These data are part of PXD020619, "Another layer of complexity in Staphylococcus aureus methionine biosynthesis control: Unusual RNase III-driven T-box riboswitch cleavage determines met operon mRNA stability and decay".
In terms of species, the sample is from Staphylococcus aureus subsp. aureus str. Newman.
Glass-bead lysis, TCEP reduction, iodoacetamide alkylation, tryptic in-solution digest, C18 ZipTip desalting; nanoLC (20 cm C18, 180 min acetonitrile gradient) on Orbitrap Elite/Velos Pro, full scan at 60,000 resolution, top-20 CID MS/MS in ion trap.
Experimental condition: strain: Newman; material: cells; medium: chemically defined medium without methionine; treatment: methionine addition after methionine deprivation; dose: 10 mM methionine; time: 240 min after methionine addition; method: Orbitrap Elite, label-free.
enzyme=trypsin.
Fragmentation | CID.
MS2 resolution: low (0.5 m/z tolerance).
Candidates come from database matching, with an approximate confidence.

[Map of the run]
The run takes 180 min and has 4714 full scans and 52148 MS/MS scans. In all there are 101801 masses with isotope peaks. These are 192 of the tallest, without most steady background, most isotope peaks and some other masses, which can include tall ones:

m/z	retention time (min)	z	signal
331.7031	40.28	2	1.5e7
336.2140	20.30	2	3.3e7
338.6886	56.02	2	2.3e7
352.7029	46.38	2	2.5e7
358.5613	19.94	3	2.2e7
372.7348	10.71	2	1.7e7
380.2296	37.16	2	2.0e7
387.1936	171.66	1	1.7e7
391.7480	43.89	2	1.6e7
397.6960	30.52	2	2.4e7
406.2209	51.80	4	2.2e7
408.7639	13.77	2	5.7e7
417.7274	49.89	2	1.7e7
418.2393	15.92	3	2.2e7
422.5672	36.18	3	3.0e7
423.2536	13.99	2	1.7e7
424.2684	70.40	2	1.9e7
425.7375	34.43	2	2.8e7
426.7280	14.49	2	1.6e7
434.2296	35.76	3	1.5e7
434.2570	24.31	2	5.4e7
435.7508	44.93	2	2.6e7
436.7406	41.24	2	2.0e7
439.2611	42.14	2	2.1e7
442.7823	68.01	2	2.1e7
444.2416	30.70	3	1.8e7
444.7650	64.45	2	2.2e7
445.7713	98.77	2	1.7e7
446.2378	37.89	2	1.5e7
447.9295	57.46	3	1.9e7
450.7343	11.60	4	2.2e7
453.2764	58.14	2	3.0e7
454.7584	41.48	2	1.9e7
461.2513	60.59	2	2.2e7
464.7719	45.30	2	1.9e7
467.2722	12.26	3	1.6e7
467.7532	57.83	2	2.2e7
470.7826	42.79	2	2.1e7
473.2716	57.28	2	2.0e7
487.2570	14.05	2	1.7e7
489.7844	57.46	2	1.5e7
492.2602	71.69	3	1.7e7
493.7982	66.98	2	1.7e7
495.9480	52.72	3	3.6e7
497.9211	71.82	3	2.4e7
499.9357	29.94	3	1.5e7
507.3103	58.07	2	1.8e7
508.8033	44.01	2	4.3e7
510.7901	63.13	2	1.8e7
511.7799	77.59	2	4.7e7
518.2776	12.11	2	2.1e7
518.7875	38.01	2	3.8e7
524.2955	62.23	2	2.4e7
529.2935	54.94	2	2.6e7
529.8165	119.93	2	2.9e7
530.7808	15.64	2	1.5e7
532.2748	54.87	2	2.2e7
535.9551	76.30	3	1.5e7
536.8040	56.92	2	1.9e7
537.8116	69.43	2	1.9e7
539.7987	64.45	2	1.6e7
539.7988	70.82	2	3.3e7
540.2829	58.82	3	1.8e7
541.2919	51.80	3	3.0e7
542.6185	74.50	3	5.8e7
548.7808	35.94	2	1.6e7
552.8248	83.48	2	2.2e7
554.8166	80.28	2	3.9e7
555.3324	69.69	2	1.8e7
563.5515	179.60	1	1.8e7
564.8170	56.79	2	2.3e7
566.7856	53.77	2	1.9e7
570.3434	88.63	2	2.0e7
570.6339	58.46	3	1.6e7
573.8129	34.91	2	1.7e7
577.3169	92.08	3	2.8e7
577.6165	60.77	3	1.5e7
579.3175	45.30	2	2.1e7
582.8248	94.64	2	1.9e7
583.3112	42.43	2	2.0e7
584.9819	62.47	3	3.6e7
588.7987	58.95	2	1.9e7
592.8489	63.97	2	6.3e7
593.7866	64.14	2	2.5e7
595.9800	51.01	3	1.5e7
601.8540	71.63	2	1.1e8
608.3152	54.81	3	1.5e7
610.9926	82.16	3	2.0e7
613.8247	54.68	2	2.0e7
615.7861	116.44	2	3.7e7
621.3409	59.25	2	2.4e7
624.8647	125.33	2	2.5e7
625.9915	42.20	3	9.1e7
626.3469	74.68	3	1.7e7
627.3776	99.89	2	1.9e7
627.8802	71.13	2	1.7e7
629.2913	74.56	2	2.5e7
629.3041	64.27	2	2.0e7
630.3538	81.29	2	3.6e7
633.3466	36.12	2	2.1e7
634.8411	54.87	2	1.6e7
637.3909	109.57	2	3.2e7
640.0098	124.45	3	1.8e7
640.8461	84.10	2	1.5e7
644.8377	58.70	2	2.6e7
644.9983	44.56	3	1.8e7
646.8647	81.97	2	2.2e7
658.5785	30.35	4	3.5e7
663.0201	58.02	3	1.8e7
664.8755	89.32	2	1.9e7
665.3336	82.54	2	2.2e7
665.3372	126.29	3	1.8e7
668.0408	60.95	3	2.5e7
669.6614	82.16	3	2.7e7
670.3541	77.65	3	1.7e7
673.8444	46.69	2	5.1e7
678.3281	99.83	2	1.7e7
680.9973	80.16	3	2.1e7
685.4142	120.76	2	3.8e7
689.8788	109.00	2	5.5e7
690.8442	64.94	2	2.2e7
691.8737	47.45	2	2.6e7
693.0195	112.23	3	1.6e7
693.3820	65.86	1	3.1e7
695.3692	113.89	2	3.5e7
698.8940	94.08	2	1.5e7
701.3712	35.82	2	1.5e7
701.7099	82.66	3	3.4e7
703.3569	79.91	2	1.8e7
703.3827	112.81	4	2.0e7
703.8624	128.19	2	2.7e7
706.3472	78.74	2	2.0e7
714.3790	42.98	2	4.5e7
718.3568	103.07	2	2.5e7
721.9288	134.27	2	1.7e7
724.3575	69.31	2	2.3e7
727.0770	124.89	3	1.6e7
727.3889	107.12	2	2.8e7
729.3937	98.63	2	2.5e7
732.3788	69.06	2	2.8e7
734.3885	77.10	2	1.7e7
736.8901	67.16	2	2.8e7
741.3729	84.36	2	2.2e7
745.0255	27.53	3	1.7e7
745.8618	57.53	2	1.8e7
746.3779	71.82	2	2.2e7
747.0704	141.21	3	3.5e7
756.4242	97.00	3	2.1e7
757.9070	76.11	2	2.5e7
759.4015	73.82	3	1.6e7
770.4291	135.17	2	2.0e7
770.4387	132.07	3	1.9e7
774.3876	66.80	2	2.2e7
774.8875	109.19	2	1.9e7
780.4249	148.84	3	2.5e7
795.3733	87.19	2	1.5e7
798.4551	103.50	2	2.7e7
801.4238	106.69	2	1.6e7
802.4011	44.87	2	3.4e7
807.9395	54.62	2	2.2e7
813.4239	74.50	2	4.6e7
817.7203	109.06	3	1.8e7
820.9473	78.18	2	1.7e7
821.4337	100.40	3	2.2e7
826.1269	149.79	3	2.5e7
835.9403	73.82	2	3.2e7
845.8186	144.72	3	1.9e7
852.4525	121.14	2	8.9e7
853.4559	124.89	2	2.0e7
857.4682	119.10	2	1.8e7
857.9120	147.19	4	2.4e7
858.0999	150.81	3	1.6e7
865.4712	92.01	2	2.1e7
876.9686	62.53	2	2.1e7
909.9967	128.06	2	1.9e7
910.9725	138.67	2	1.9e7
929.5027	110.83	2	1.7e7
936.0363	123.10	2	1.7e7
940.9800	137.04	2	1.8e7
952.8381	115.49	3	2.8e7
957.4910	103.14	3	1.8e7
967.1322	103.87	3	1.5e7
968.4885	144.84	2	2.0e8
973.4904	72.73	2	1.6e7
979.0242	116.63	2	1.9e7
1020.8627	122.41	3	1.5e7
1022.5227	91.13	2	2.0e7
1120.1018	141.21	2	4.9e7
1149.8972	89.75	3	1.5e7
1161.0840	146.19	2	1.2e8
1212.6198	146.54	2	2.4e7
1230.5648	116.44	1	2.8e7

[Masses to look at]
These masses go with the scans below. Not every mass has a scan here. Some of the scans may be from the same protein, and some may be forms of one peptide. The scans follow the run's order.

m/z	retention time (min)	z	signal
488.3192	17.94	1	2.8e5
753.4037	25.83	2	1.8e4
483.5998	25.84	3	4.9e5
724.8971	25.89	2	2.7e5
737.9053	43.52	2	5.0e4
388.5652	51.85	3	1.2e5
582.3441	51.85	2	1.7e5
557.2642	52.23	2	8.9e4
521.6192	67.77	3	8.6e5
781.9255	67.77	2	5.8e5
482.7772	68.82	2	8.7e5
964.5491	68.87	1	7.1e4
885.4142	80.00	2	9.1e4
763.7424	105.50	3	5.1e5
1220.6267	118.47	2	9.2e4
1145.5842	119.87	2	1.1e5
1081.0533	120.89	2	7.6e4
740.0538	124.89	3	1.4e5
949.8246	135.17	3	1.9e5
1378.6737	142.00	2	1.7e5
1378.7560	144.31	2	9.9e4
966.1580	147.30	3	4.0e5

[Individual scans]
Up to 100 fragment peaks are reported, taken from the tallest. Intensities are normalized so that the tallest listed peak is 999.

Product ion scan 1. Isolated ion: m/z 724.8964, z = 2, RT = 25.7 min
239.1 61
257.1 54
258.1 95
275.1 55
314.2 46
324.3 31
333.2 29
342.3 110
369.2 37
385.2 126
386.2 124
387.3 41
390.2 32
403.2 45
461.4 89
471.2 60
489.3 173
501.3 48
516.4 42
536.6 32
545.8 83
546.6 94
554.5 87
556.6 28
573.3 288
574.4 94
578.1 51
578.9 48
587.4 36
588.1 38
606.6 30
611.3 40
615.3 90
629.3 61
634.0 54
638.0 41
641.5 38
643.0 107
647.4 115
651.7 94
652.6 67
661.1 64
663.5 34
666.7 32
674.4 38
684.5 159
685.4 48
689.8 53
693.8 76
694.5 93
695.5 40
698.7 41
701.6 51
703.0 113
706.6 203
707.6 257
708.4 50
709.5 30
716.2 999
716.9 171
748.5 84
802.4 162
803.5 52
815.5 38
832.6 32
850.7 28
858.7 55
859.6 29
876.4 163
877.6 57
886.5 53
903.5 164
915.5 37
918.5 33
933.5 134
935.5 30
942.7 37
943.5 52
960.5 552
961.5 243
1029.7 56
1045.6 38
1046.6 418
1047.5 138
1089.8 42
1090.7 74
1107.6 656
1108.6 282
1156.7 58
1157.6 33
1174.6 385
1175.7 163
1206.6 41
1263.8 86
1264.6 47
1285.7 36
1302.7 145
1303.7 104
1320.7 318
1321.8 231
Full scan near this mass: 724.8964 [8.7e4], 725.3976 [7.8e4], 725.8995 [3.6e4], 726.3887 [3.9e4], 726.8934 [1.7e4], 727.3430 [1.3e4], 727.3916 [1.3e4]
Sequence: KGGVFGTTQGLQQK, very high
Assignments:
257.1 y2-H2O
258.1 y2-NH3
275.1 y2
314.2 a4
342.3 b4
385.2 y3-H2O
403.2 y3
471.2 b5-H2O
489.3 b5
516.4 y4
554.5 y10++
573.3 y5
574.4 y5 isotope
629.3 b7-H2O
647.4 b7
716.2 precursor-H2O++
748.5 b8
802.4 y7
803.5 y7 isotope
876.4 b9
877.6 b9 isotope
886.5 y8-NH3
903.5 y8
915.5 b10-H2O
933.5 b10
943.5 y9-NH3
960.5 y9
961.5 y9 isotope
1046.6 b11
1047.5 b11 isotope
1107.6 y10
1108.6 y10 isotope
1156.7 b12-H2O
1174.6 b12
1175.7 b12 isotope
1206.6 y11
1263.8 y12
1264.6 y12 isotope
1285.7 b13-NH3
1302.7 b13
1320.7 y13
1321.8 y13 isotope

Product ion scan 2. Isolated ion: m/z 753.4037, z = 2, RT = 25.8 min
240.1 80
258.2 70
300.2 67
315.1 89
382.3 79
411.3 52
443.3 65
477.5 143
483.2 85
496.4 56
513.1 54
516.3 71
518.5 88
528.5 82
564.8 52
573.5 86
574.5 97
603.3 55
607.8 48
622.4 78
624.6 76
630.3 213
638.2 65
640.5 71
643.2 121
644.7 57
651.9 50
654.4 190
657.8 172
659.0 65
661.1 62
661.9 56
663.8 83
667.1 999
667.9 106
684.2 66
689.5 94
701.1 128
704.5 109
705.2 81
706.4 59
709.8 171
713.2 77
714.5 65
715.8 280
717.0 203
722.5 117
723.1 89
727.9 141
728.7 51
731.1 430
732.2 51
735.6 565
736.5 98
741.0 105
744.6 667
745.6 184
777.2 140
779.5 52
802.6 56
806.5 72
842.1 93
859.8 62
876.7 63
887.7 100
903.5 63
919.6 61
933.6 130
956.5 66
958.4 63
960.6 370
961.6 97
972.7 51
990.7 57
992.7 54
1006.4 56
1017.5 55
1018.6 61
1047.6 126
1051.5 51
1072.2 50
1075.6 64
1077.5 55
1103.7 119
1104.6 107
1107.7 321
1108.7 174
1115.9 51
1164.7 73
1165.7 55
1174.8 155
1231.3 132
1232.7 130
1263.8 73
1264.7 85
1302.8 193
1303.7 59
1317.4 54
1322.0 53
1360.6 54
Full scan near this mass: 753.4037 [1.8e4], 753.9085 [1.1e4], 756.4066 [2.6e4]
Sequence: K[Carbamidomethyl]GGVFGTTQGLQQK, very low; else [Carbamidomethyl]-KGGVFGTTQGLQQK, very low
Positional isomers that this scan does not fully resolve.
Assignments, assuming the first:
258.2 y2-NH3
300.2 b3
382.3 b4-NH3
516.3 y4
528.5 b5-H2O
573.5 y5
603.3 b6
661.1 y13++
704.5 b7
744.6 precursor-H2O++
802.6 y7
903.5 y8
933.6 b9
960.6 y9
961.6 y9 isotope
990.7 b10
1075.6 a11
1103.7 b11
1107.7 y10
1108.7 y10 isotope
1263.8 y12
1302.8 y13-H2O

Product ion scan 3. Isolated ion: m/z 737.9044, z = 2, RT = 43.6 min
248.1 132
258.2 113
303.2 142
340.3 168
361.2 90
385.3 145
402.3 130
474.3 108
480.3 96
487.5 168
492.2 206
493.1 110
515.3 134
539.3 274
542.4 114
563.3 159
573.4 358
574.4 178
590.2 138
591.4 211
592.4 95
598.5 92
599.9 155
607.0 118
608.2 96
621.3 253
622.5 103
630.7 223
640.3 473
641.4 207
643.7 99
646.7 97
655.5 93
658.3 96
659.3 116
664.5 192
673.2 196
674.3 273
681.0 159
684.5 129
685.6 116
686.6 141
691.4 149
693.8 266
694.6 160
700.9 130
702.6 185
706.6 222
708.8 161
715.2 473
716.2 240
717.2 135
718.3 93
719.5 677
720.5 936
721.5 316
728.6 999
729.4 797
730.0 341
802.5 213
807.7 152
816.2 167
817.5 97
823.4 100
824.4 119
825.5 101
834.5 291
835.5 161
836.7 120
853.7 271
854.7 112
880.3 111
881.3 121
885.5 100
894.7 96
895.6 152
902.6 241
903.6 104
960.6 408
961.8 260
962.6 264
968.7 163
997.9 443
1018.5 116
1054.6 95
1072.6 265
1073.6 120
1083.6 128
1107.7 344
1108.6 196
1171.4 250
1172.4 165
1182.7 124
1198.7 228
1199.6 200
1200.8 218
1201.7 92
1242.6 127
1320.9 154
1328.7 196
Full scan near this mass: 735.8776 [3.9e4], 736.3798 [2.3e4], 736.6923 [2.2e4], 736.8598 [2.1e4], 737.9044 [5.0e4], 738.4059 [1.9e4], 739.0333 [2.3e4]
Against scan 1, the neutral mass is about 26.02 Da heavier. Shared peaks include scan 1's y5, y7, y8, y9 and y10. Shifted by that mass: that scan's b5 to 515.3, b9 to 902.6, b11 to 1072.6, b12 to 1200.8.
Sequence: [Delta:H(2)C(2)]-KGGVFGTTQGLQQK, low
Assignments:
258.2 y2-NH3
385.3 y3-H2O
515.3 b5
573.4 y5
574.4 y5 isotope
655.5 b7-H2O
728.6 precursor-H2O++
802.5 y7
885.5 b9-NH3 or y8-H2O
902.6 b9
903.6 y8
960.6 y9
961.8 y9 isotope
1072.6 b11
1073.6 b11 isotope
1107.7 y10
1108.6 y10 isotope
1182.7 b12-H2O
1200.8 b12
1201.7 b12 isotope

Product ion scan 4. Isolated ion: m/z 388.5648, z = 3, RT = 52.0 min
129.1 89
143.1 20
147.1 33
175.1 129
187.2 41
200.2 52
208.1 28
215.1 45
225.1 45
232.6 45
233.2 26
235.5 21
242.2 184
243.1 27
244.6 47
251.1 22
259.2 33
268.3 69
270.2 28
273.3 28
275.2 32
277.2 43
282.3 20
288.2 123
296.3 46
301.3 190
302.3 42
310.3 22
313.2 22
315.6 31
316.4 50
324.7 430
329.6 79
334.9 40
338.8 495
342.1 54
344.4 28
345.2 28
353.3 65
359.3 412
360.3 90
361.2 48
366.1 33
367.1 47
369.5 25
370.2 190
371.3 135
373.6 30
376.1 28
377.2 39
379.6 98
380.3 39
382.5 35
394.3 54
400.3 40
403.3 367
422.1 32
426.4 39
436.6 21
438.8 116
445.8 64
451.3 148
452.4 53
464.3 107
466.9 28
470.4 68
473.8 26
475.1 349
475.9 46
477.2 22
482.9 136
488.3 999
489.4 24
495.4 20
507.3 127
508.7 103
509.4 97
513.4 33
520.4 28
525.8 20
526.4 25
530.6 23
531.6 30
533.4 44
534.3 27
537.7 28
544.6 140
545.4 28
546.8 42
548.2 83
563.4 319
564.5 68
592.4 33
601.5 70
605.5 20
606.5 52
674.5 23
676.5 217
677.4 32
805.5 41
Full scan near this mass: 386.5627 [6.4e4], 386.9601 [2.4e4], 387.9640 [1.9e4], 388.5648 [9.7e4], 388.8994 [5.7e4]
Sequence: AKLSYLEAIR, very high
Assignments:
175.1 y1
200.2 b2
288.2 y2
301.3 y5++
313.2 b3
338.8 b6++
359.3 y3
360.3 y3 isotope
400.3 b4
403.3 b7++
438.8 b8++
482.9 y8++
488.3 y4
489.4 y4 isotope
563.4 b5
564.5 b5 isotope
601.5 y5
676.5 b6
677.4 b6 isotope
805.5 b7

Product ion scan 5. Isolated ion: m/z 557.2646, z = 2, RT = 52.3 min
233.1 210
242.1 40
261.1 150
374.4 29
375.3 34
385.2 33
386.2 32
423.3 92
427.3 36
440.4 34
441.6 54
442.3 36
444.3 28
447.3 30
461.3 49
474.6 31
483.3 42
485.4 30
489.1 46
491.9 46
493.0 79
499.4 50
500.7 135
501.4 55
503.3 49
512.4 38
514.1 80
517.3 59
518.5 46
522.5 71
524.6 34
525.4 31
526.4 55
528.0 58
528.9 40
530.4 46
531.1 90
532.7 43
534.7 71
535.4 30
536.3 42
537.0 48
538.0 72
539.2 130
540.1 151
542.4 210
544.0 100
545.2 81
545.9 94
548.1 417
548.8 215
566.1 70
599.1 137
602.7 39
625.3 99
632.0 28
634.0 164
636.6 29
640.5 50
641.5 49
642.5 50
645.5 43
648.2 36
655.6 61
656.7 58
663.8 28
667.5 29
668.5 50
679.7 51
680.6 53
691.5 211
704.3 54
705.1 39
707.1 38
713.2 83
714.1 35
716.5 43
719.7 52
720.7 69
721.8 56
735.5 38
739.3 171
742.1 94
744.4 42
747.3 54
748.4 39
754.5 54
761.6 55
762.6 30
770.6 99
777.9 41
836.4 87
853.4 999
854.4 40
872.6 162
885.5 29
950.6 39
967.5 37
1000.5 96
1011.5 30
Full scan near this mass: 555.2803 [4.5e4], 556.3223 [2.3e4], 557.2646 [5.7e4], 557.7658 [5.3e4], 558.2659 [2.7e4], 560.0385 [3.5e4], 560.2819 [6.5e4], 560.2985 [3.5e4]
Sequence: LFNNSDFEK, very high
Assignments:
233.1 a2
261.1 b2
375.3 b3
423.3 y3
500.7 y8++
548.1 precursor-H2O++
625.3 y5
739.3 y6
836.4 y7-NH3
853.4 y7
854.4 y7 isotope
967.5 b8
1000.5 y8

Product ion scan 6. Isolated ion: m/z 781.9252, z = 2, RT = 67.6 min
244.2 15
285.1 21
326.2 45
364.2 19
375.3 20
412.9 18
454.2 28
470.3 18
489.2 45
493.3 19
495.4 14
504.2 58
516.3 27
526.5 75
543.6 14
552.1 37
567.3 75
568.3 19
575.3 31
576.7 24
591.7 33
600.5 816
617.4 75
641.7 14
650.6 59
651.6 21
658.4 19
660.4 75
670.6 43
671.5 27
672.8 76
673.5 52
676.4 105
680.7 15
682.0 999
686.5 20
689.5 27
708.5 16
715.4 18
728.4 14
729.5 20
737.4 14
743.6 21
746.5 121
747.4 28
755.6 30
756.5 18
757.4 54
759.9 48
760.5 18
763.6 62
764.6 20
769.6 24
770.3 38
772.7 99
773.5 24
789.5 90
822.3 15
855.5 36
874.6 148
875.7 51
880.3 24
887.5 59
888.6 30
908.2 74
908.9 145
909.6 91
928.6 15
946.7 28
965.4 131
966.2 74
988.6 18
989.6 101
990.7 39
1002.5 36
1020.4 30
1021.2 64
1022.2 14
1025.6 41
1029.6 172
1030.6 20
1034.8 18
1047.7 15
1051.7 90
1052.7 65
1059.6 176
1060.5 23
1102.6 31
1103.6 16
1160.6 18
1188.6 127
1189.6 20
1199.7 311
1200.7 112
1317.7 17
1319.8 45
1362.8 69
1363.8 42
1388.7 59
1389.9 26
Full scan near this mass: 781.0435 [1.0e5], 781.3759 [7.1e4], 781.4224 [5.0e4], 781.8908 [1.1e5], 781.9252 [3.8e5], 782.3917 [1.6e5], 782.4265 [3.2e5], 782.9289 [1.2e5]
Sequence: TVYPLDKETIIDR, very high
Assignments:
516.3 y4
600.5 y10++
617.4 y5
682.0 y11++
689.5 b6
729.5 y6-NH3
746.5 y6
747.4 y6 isotope
772.7 precursor-H2O++
789.5 a7
874.6 y7
875.7 y7 isotope
946.7 b8
989.6 y8
990.7 y8 isotope
1029.6 b9-H2O
1102.6 y9
1103.6 y9 isotope
1160.6 b10
1199.7 y10
1200.7 y10 isotope
1362.8 y11
1363.8 y11 isotope
1388.7 b12
1389.9 b12 isotope

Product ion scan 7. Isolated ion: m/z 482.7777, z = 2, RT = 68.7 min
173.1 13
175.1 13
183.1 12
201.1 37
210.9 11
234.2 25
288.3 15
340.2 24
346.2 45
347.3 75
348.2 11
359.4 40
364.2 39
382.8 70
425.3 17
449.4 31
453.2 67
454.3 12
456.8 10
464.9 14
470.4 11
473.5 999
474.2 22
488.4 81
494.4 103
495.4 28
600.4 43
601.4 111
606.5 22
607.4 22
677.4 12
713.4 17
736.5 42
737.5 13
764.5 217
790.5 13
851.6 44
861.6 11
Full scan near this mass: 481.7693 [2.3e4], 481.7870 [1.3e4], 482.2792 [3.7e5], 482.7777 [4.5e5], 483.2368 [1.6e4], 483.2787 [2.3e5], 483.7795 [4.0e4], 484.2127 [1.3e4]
Compared with scan 4, the neutral mass is about 199.13 Da lighter. Shared peaks include scan 4's y2, y3, y4 and y5. Shifted by that mass: that scan's b4 to 201.1 (b2 here), b5 to 364.2 (b3 here), b7 to 606.5 (b5 here).
Sequence: LSYLEAIR, very high
Assignments:
201.1 b2
288.3 y2
346.2 b3-H2O
347.3 b3-NH3
359.4 y3
364.2 b3
382.8 y6++
449.4 a4
473.5 precursor-H2O++
488.4 y4
601.4 y5
606.5 b5
764.5 y6
790.5 b7
851.6 y7

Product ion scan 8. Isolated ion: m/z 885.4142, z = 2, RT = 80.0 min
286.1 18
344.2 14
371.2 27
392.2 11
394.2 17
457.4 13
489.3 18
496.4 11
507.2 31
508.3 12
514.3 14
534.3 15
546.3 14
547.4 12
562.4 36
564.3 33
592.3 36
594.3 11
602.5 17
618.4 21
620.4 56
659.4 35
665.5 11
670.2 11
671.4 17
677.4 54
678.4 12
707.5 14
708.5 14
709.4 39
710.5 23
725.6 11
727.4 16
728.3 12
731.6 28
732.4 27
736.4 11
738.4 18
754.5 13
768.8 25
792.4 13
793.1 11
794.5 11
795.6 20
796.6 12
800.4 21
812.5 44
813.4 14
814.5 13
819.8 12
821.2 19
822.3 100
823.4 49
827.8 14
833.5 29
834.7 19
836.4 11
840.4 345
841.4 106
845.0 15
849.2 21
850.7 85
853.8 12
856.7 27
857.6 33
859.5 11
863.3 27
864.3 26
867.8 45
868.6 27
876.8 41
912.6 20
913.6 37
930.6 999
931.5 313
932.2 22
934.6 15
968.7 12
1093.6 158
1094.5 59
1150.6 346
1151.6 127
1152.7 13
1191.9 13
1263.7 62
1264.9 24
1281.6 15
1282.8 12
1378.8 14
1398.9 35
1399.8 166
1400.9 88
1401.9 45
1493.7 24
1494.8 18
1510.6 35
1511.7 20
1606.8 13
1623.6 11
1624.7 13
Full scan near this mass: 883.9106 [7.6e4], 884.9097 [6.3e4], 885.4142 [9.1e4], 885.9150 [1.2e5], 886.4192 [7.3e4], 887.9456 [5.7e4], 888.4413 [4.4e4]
Sequence: LYDDLGYPTNENDLK, very high
Assignments:
507.2 b4
508.3 b4 isotope
592.3 a5
618.4 y5
620.4 b5
659.4 b6-H2O
677.4 b6
678.4 b6 isotope
732.4 y6
812.5 a7
822.3 b7-H2O
833.5 y7
840.4 b7
841.4 b7 isotope
913.6 y8-NH3
930.6 y8
931.5 y8 isotope
1093.6 y9
1094.5 y9 isotope
1150.6 y10
1151.6 y10 isotope
1510.6 b13
1511.7 b13 isotope

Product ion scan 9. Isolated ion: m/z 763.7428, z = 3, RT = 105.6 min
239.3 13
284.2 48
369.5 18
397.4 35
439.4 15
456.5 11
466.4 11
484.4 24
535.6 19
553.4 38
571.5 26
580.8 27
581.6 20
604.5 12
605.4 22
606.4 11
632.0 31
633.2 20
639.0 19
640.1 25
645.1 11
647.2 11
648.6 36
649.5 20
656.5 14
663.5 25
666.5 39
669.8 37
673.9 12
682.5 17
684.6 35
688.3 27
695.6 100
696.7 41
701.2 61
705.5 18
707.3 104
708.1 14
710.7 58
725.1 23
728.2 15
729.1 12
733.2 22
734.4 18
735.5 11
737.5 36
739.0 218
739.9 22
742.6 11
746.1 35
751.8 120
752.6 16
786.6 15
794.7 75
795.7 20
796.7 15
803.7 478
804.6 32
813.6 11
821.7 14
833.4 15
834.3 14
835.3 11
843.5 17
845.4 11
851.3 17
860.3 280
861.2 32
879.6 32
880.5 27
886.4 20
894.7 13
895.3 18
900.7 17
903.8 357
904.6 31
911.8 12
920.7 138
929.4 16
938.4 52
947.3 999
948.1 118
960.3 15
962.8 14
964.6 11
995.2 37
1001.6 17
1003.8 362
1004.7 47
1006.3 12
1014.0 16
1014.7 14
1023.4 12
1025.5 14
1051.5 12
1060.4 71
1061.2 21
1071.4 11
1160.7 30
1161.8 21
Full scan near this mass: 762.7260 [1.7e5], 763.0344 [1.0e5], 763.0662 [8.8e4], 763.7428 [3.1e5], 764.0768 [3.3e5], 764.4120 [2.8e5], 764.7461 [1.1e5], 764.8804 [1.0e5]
Sequence: GLLLSSIESNDPVLYFEHKK, very high
Assignments:
284.2 b3
397.4 b4
484.4 b5
553.4 b6-H2O
571.5 b6
580.8 y9++
666.5 b7-H2O
684.6 b7
688.3 y5
695.6 y11++
707.3 y18+++
739.0 y12++
803.7 y13++
860.3 y14++
903.8 y15++
947.3 y16++
1003.8 y17++
1160.7 y9
1161.8 y9 isotope

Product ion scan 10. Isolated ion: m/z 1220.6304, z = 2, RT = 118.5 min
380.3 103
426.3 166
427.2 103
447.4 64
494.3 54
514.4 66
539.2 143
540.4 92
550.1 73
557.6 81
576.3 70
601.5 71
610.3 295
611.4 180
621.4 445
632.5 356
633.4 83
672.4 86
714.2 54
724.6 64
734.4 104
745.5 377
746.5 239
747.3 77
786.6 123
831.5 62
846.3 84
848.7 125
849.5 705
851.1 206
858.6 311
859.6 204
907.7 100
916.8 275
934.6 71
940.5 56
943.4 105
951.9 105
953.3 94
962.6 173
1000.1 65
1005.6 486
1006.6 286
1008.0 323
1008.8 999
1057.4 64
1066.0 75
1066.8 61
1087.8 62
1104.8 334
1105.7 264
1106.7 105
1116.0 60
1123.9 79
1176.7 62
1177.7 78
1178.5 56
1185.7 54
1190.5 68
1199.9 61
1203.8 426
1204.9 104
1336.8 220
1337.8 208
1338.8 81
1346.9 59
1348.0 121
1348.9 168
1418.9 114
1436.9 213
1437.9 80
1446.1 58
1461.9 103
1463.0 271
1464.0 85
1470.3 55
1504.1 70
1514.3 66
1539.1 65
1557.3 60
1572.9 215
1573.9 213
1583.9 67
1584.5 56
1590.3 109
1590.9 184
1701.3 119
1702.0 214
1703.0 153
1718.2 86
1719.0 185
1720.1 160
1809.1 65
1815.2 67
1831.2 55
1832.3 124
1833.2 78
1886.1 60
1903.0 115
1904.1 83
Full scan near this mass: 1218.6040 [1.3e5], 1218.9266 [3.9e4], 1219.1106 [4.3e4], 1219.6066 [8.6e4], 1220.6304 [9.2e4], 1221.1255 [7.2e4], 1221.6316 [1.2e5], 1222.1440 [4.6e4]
Sequence: [Gln->pyro-Glu]-QAQDLALQQNKDVFILGEDVGR, very high
Assignments:
426.3 b4
539.2 b5
610.3 b6
632.5 y6
633.4 y6 isotope
745.5 y7
746.5 y7 isotope
848.7 b15++
858.6 y8
859.6 y8 isotope
951.9 y17++
962.6 b9-NH3
1005.6 y9
1006.6 y9 isotope
1008.0 y18++
1087.8 y10-NH3
1104.8 y10
1105.7 y10 isotope
1203.8 b11-H2O
1204.9 b11-H2O isotope
1336.8 b12
1337.8 b12 isotope
1348.0 y12
1418.9 b13-NH3
1461.9 y13
1572.9 y14-NH3
1573.9 y14-NH3 isotope
1718.2 y15
1809.1 b16
1831.2 y16

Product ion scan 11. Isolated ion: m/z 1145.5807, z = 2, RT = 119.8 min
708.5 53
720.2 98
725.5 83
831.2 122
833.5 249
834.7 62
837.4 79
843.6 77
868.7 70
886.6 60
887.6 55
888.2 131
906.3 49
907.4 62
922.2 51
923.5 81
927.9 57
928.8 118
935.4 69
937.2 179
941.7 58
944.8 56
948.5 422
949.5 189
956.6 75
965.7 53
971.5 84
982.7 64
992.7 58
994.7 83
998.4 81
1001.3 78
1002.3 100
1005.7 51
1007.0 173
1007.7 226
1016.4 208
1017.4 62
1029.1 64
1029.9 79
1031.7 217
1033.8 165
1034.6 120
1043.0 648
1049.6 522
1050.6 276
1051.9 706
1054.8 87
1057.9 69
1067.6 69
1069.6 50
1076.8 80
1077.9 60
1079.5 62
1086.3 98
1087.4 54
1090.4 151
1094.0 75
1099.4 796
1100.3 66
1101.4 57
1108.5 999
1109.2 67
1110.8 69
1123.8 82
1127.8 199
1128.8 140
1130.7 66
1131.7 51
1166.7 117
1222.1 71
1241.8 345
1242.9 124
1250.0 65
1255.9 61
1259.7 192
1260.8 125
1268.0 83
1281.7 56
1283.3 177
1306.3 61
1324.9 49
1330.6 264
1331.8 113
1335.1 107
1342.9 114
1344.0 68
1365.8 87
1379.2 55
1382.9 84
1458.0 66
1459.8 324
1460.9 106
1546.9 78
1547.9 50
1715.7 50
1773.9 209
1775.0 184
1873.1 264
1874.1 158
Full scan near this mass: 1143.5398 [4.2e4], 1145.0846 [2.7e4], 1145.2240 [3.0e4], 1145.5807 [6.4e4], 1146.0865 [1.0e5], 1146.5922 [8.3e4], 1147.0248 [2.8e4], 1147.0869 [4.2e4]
Sequence: YGEDRVIDTPLAESNIVGTAIG, very high
Assignments:
833.5 b7
937.2 b17++
948.5 b8
949.5 b8 isotope
1031.7 y11
1049.6 b9
1050.6 b9 isotope
1051.9 b20++
1108.5 b21++
1241.8 y13
1242.9 y13 isotope
1259.7 b11
1260.8 b11 isotope
1458.0 y15
1459.8 b13
1460.9 b13 isotope
1546.9 b14
1547.9 b14 isotope
1773.9 b16
1775.0 b16 isotope
1873.1 b17
1874.1 b17 isotope

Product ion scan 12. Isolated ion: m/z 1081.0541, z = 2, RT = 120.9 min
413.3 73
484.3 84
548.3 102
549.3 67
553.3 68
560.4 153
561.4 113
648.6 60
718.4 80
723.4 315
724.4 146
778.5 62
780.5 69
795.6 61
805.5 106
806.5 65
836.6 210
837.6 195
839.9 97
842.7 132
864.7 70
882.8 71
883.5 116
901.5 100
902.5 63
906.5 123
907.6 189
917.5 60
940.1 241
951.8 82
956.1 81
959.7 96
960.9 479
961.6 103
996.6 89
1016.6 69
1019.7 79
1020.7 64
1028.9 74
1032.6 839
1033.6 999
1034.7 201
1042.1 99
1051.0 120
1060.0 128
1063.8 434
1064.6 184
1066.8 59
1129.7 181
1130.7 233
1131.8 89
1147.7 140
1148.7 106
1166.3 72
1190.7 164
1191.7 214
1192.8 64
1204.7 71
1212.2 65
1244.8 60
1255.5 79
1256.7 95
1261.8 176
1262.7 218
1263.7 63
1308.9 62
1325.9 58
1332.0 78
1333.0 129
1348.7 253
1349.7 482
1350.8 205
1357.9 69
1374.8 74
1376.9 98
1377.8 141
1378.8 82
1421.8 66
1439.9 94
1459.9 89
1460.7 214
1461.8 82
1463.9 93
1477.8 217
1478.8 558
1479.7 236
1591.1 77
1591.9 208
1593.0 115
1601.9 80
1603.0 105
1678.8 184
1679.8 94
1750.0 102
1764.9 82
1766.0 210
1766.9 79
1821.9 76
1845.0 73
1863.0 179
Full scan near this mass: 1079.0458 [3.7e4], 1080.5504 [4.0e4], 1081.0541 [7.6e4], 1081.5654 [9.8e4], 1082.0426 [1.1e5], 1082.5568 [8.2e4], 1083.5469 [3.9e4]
Relative to scan 9, this peptide measures about 128.11 Da lighter. Shared peaks include that scan's b5. Shifted by that mass: scan 9's y5 to 560.4 (y4 here), y9 to 1032.6 (y8 here).
Sequence: GLLLSSIESNDPVLYFEHK, high
Assignments:
413.3 y3
484.3 b5
553.3 b6-H2O
560.4 y4
723.4 y5
724.4 y5 isotope
795.6 b8-H2O
836.6 y6
917.5 y7-H2O
996.6 b10-H2O
1032.6 y8
1129.7 b11
1147.7 y9
1148.7 y9 isotope
1261.8 y10
1325.9 b13
1348.7 y11
1421.8 b14-NH3
1460.7 y12-NH3
1461.8 y12-NH3 isotope
1477.8 y12
1601.9 b15
1764.9 y15

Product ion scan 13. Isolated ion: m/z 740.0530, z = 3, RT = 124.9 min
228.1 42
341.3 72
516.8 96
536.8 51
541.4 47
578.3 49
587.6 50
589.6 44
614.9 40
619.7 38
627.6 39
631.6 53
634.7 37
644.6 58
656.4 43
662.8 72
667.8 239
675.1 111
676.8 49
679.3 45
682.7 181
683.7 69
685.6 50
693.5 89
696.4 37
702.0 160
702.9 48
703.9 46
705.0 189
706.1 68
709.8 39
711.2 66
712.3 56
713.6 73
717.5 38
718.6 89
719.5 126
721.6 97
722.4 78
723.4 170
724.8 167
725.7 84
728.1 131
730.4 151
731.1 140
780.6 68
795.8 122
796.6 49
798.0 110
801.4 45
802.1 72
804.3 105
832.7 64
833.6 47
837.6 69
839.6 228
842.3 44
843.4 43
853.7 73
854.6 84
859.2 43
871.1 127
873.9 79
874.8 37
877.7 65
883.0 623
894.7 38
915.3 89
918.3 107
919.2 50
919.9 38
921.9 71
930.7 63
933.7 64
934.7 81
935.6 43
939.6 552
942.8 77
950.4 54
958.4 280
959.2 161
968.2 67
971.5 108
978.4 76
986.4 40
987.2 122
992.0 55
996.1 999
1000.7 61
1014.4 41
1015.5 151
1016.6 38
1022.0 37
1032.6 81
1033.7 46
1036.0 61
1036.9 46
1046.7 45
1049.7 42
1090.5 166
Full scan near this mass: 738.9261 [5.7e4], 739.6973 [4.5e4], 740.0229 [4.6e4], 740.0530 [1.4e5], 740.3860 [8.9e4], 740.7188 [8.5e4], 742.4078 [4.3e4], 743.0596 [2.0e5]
Compared with scan 12, the neutral mass is about 57.04 Da heavier. Recurring here: scan 12's y5 and y8. Shifted by that mass: that scan's b5 to 541.4.
Sequence: [Carbamidomethyl]-GLLLSSIESNDPVLYFEHK, moderate
Assignments:
228.1 b2
341.3 b3
516.8 y8++
541.4 b5
675.1 y11++
723.4 y5
730.4 y12-H2O++
795.8 y13++
839.6 y14++
883.0 y15++
939.6 y16++
987.2 y17-H2O++
996.1 y17++
1015.5 y8-NH3
1016.6 y8-NH3 isotope
1032.6 y8
1033.7 y8 isotope

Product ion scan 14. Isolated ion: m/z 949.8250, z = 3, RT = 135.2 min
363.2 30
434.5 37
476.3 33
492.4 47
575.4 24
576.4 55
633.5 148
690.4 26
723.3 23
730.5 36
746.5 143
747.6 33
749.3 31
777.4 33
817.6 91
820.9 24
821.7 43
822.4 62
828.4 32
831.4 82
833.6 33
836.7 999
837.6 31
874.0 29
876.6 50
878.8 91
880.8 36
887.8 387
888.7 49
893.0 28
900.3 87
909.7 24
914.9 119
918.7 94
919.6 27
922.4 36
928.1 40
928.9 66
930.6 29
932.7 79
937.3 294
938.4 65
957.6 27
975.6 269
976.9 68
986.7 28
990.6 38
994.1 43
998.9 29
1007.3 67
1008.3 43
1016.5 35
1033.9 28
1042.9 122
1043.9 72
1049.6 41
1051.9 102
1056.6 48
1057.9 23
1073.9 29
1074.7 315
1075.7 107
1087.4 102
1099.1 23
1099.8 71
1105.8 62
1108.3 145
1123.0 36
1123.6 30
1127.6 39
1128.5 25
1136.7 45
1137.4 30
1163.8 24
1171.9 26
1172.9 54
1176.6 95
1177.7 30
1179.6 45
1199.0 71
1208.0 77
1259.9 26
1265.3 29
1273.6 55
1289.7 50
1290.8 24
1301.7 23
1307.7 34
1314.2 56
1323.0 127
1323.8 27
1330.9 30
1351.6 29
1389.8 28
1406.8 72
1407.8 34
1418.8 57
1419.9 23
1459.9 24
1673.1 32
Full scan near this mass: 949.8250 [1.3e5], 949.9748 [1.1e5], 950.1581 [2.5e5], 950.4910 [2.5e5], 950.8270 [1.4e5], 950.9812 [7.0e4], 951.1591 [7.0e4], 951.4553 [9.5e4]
Against scan 11, this peptide measures about 557.31 Da heavier. The peaks in common include scan 11's b7, b9, b13, b17++, b20++ and b21++.
Sequence: YGEDRVIDTPLAESNIVGTAIGAAMVGK, very high
Assignments:
434.5 y4
576.4 y6
633.5 y7
746.5 y8
747.6 y8 isotope
817.6 y9
831.4 b15++
833.6 b7
878.8 b16-H2O++ or b16-NH3++
887.8 b16++
900.3 y19++
918.7 y10
919.6 y10 isotope
937.3 b17++
957.6 y11-H2O
975.6 y11
1042.9 b20-H2O++
1049.6 b9
1051.9 b20++
1074.7 y12
1075.7 y12 isotope
1108.3 b21++
1136.7 b22++
1323.0 b26++
1330.9 b12
1459.9 b13

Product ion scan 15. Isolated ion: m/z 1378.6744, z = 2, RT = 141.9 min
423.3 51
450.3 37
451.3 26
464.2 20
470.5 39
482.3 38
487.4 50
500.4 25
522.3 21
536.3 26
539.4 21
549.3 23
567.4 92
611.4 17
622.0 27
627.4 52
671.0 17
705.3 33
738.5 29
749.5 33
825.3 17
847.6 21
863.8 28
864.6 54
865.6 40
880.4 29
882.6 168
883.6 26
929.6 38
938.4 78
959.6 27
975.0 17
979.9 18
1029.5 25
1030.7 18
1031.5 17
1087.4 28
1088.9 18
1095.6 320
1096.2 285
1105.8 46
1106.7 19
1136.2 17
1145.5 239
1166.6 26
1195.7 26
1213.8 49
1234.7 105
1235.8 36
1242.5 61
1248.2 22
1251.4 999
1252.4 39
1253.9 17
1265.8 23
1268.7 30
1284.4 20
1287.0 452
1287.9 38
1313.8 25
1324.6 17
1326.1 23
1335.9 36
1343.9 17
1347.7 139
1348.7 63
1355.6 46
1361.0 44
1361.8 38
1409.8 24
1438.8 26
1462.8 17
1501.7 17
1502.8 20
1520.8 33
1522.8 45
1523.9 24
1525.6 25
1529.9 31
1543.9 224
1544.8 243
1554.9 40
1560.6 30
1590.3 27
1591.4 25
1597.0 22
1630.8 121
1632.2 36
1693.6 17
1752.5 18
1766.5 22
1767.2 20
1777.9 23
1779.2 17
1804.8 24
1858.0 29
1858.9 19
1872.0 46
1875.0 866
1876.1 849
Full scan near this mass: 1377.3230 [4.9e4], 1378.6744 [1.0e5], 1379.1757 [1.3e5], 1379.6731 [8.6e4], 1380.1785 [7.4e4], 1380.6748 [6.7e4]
Sequence: LAAPDVPSMPFSPVLENEIMMNPEK, very high
Assignments:
450.3 b5-H2O
487.4 y4
539.4 a6
549.3 b6-H2O
567.4 b6
749.5 y6
864.6 b9-H2O
882.6 b9
883.6 b9 isotope
1095.6 y19++
1145.5 y20++
1195.7 b12-H2O
1213.8 b12
1234.7 y10
1235.8 y10 isotope
1251.4 y22++
1287.0 y23++
1347.7 y11
1348.7 y11 isotope
1409.8 b14
1522.8 b15
1523.9 b15 isotope
1543.9 y13
1544.8 y13 isotope
1630.8 y14
1777.9 y15
1858.0 y16-NH3
1858.9 y16-NH3 isotope
1875.0 y16
1876.1 y16 isotope

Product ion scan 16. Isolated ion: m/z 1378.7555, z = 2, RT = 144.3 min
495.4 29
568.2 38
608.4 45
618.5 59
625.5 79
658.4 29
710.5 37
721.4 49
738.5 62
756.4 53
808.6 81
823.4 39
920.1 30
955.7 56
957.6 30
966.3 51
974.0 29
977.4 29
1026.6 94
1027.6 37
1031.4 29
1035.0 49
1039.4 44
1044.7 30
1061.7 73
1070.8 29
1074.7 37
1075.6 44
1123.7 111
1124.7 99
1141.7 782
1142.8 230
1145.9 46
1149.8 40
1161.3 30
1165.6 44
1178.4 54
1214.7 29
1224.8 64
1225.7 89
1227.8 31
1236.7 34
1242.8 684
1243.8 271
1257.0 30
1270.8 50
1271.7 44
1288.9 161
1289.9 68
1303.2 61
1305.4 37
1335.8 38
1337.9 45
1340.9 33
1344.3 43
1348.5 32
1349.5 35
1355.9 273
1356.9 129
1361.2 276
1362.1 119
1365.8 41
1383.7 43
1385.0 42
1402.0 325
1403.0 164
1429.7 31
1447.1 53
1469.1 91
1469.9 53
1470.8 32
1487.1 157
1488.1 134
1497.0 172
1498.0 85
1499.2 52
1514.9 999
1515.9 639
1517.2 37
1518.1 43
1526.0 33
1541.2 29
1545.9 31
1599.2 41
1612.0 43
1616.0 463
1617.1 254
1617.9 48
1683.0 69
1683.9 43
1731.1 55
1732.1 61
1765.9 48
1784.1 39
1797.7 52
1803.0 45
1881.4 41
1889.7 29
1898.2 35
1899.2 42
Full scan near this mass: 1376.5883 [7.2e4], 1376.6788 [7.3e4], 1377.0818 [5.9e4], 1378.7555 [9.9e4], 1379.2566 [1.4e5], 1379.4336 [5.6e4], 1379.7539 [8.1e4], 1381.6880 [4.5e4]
Sequence: RPIAEIQFADFILPATNQIISEAAK, very high
Assignments:
618.5 y6
808.6 b7
1026.6 b9
1027.6 b9 isotope
1074.7 y10
1123.7 b10-H2O
1141.7 b10
1142.8 b10 isotope
1224.8 y12-H2O
1225.7 y12-NH3
1242.8 y12
1243.8 y12 isotope
1270.8 b11-H2O
1288.9 b11
1289.9 b11 isotope
1337.9 y13-H2O
1355.9 y13
1356.9 y13 isotope
1402.0 b12
1403.0 b12 isotope
1469.1 y14
1497.0 b13-H2O
1498.0 b13-H2O isotope
1514.9 b13
1515.9 b13 isotope
1612.0 b14
1616.0 y15
1617.1 y15 isotope
1683.0 b15
1683.9 b15 isotope
1731.1 y16
1732.1 y16 isotope
1898.2 b17
1899.2 b17 isotope

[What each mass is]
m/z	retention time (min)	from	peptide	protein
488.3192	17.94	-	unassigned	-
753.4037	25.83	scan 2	K[Carbamidomethyl]GGVFGTTQGLQQK (only a guess)	Pyruvate dehydrogenase E1 component subunit beta (A0A0H3KGN6), if the peptide is right
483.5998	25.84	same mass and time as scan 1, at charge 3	KGGVFGTTQGLQQK	Pyruvate dehydrogenase E1 component subunit beta (A0A0H3KGN6)
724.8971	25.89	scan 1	KGGVFGTTQGLQQK	Pyruvate dehydrogenase E1 component subunit beta (A0A0H3KGN6)
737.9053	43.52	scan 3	[Delta:H(2)C(2)]-KGGVFGTTQGLQQK (uncertain)	Pyruvate dehydrogenase E1 component subunit beta (A0A0H3KGN6), if the peptide is right
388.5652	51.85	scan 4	AKLSYLEAIR	Pyruvate dehydrogenase E1 component subunit beta (A0A0H3KGN6)
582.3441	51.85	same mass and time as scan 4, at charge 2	AKLSYLEAIR	Pyruvate dehydrogenase E1 component subunit beta (A0A0H3KGN6)
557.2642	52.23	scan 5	LFNNSDFEK	Acetyltransferase, GNAT family protein (A0A0H3KHU0)
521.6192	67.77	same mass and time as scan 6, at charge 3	TVYPLDKETIIDR	Pyruvate dehydrogenase E1 component subunit beta (A0A0H3KGN6)
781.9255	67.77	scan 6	TVYPLDKETIIDR	Pyruvate dehydrogenase E1 component subunit beta (A0A0H3KGN6)
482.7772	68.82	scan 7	LSYLEAIR	Pyruvate dehydrogenase E1 component subunit beta (A0A0H3KGN6)
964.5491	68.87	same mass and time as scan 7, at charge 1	LSYLEAIR	Pyruvate dehydrogenase E1 component subunit beta (A0A0H3KGN6)
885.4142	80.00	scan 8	LYDDLGYPTNENDLK	Acetyltransferase, GNAT family protein (A0A0H3KHU0)
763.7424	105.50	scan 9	GLLLSSIESNDPVLYFEHKK	Pyruvate dehydrogenase E1 component subunit beta (A0A0H3KGN6)
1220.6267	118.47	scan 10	[Gln->pyro-Glu]-QAQDLALQQNKDVFILGEDVGR	Pyruvate dehydrogenase E1 component subunit beta (A0A0H3KGN6)
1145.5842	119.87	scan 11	YGEDRVIDTPLAESNIVGTAIG	Pyruvate dehydrogenase E1 component subunit beta (A0A0H3KGN6)
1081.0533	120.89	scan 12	GLLLSSIESNDPVLYFEHK	Pyruvate dehydrogenase E1 component subunit beta (A0A0H3KGN6)
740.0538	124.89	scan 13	[Carbamidomethyl]-GLLLSSIESNDPVLYFEHK (uncertain)	Pyruvate dehydrogenase E1 component subunit beta (A0A0H3KGN6), if the peptide is right
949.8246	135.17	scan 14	YGEDRVIDTPLAESNIVGTAIGAAMVGK	Pyruvate dehydrogenase E1 component subunit beta (A0A0H3KGN6)
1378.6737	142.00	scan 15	LAAPDVPSMPFSPVLENEIMMNPEK	Pyruvate dehydrogenase E1 component subunit beta (A0A0H3KGN6)
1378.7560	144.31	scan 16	RPIAEIQFADFILPATNQIISEAAK	Pyruvate dehydrogenase E1 component subunit beta (A0A0H3KGN6)
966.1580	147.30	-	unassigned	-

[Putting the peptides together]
- Scans 1, 4, 6, 7, 9, 10, 11, 12, 14, 15 and 16: 11 peptides of Pyruvate dehydrogenase E1 component subunit beta (NWMN_1422, A0A0H3KGN6). These scans cover residues 2-100, 156-175, 238-250 and 292-316 of its 327 residues. Scans 2, 3 and 13 may belong here too.
- Scans 5 and 8: 2 peptides of Acetyltransferase, GNAT family protein (NWMN_1933, A0A0H3KHU0). These scans cover residues 10-18 and 25-39 of its 150 residues.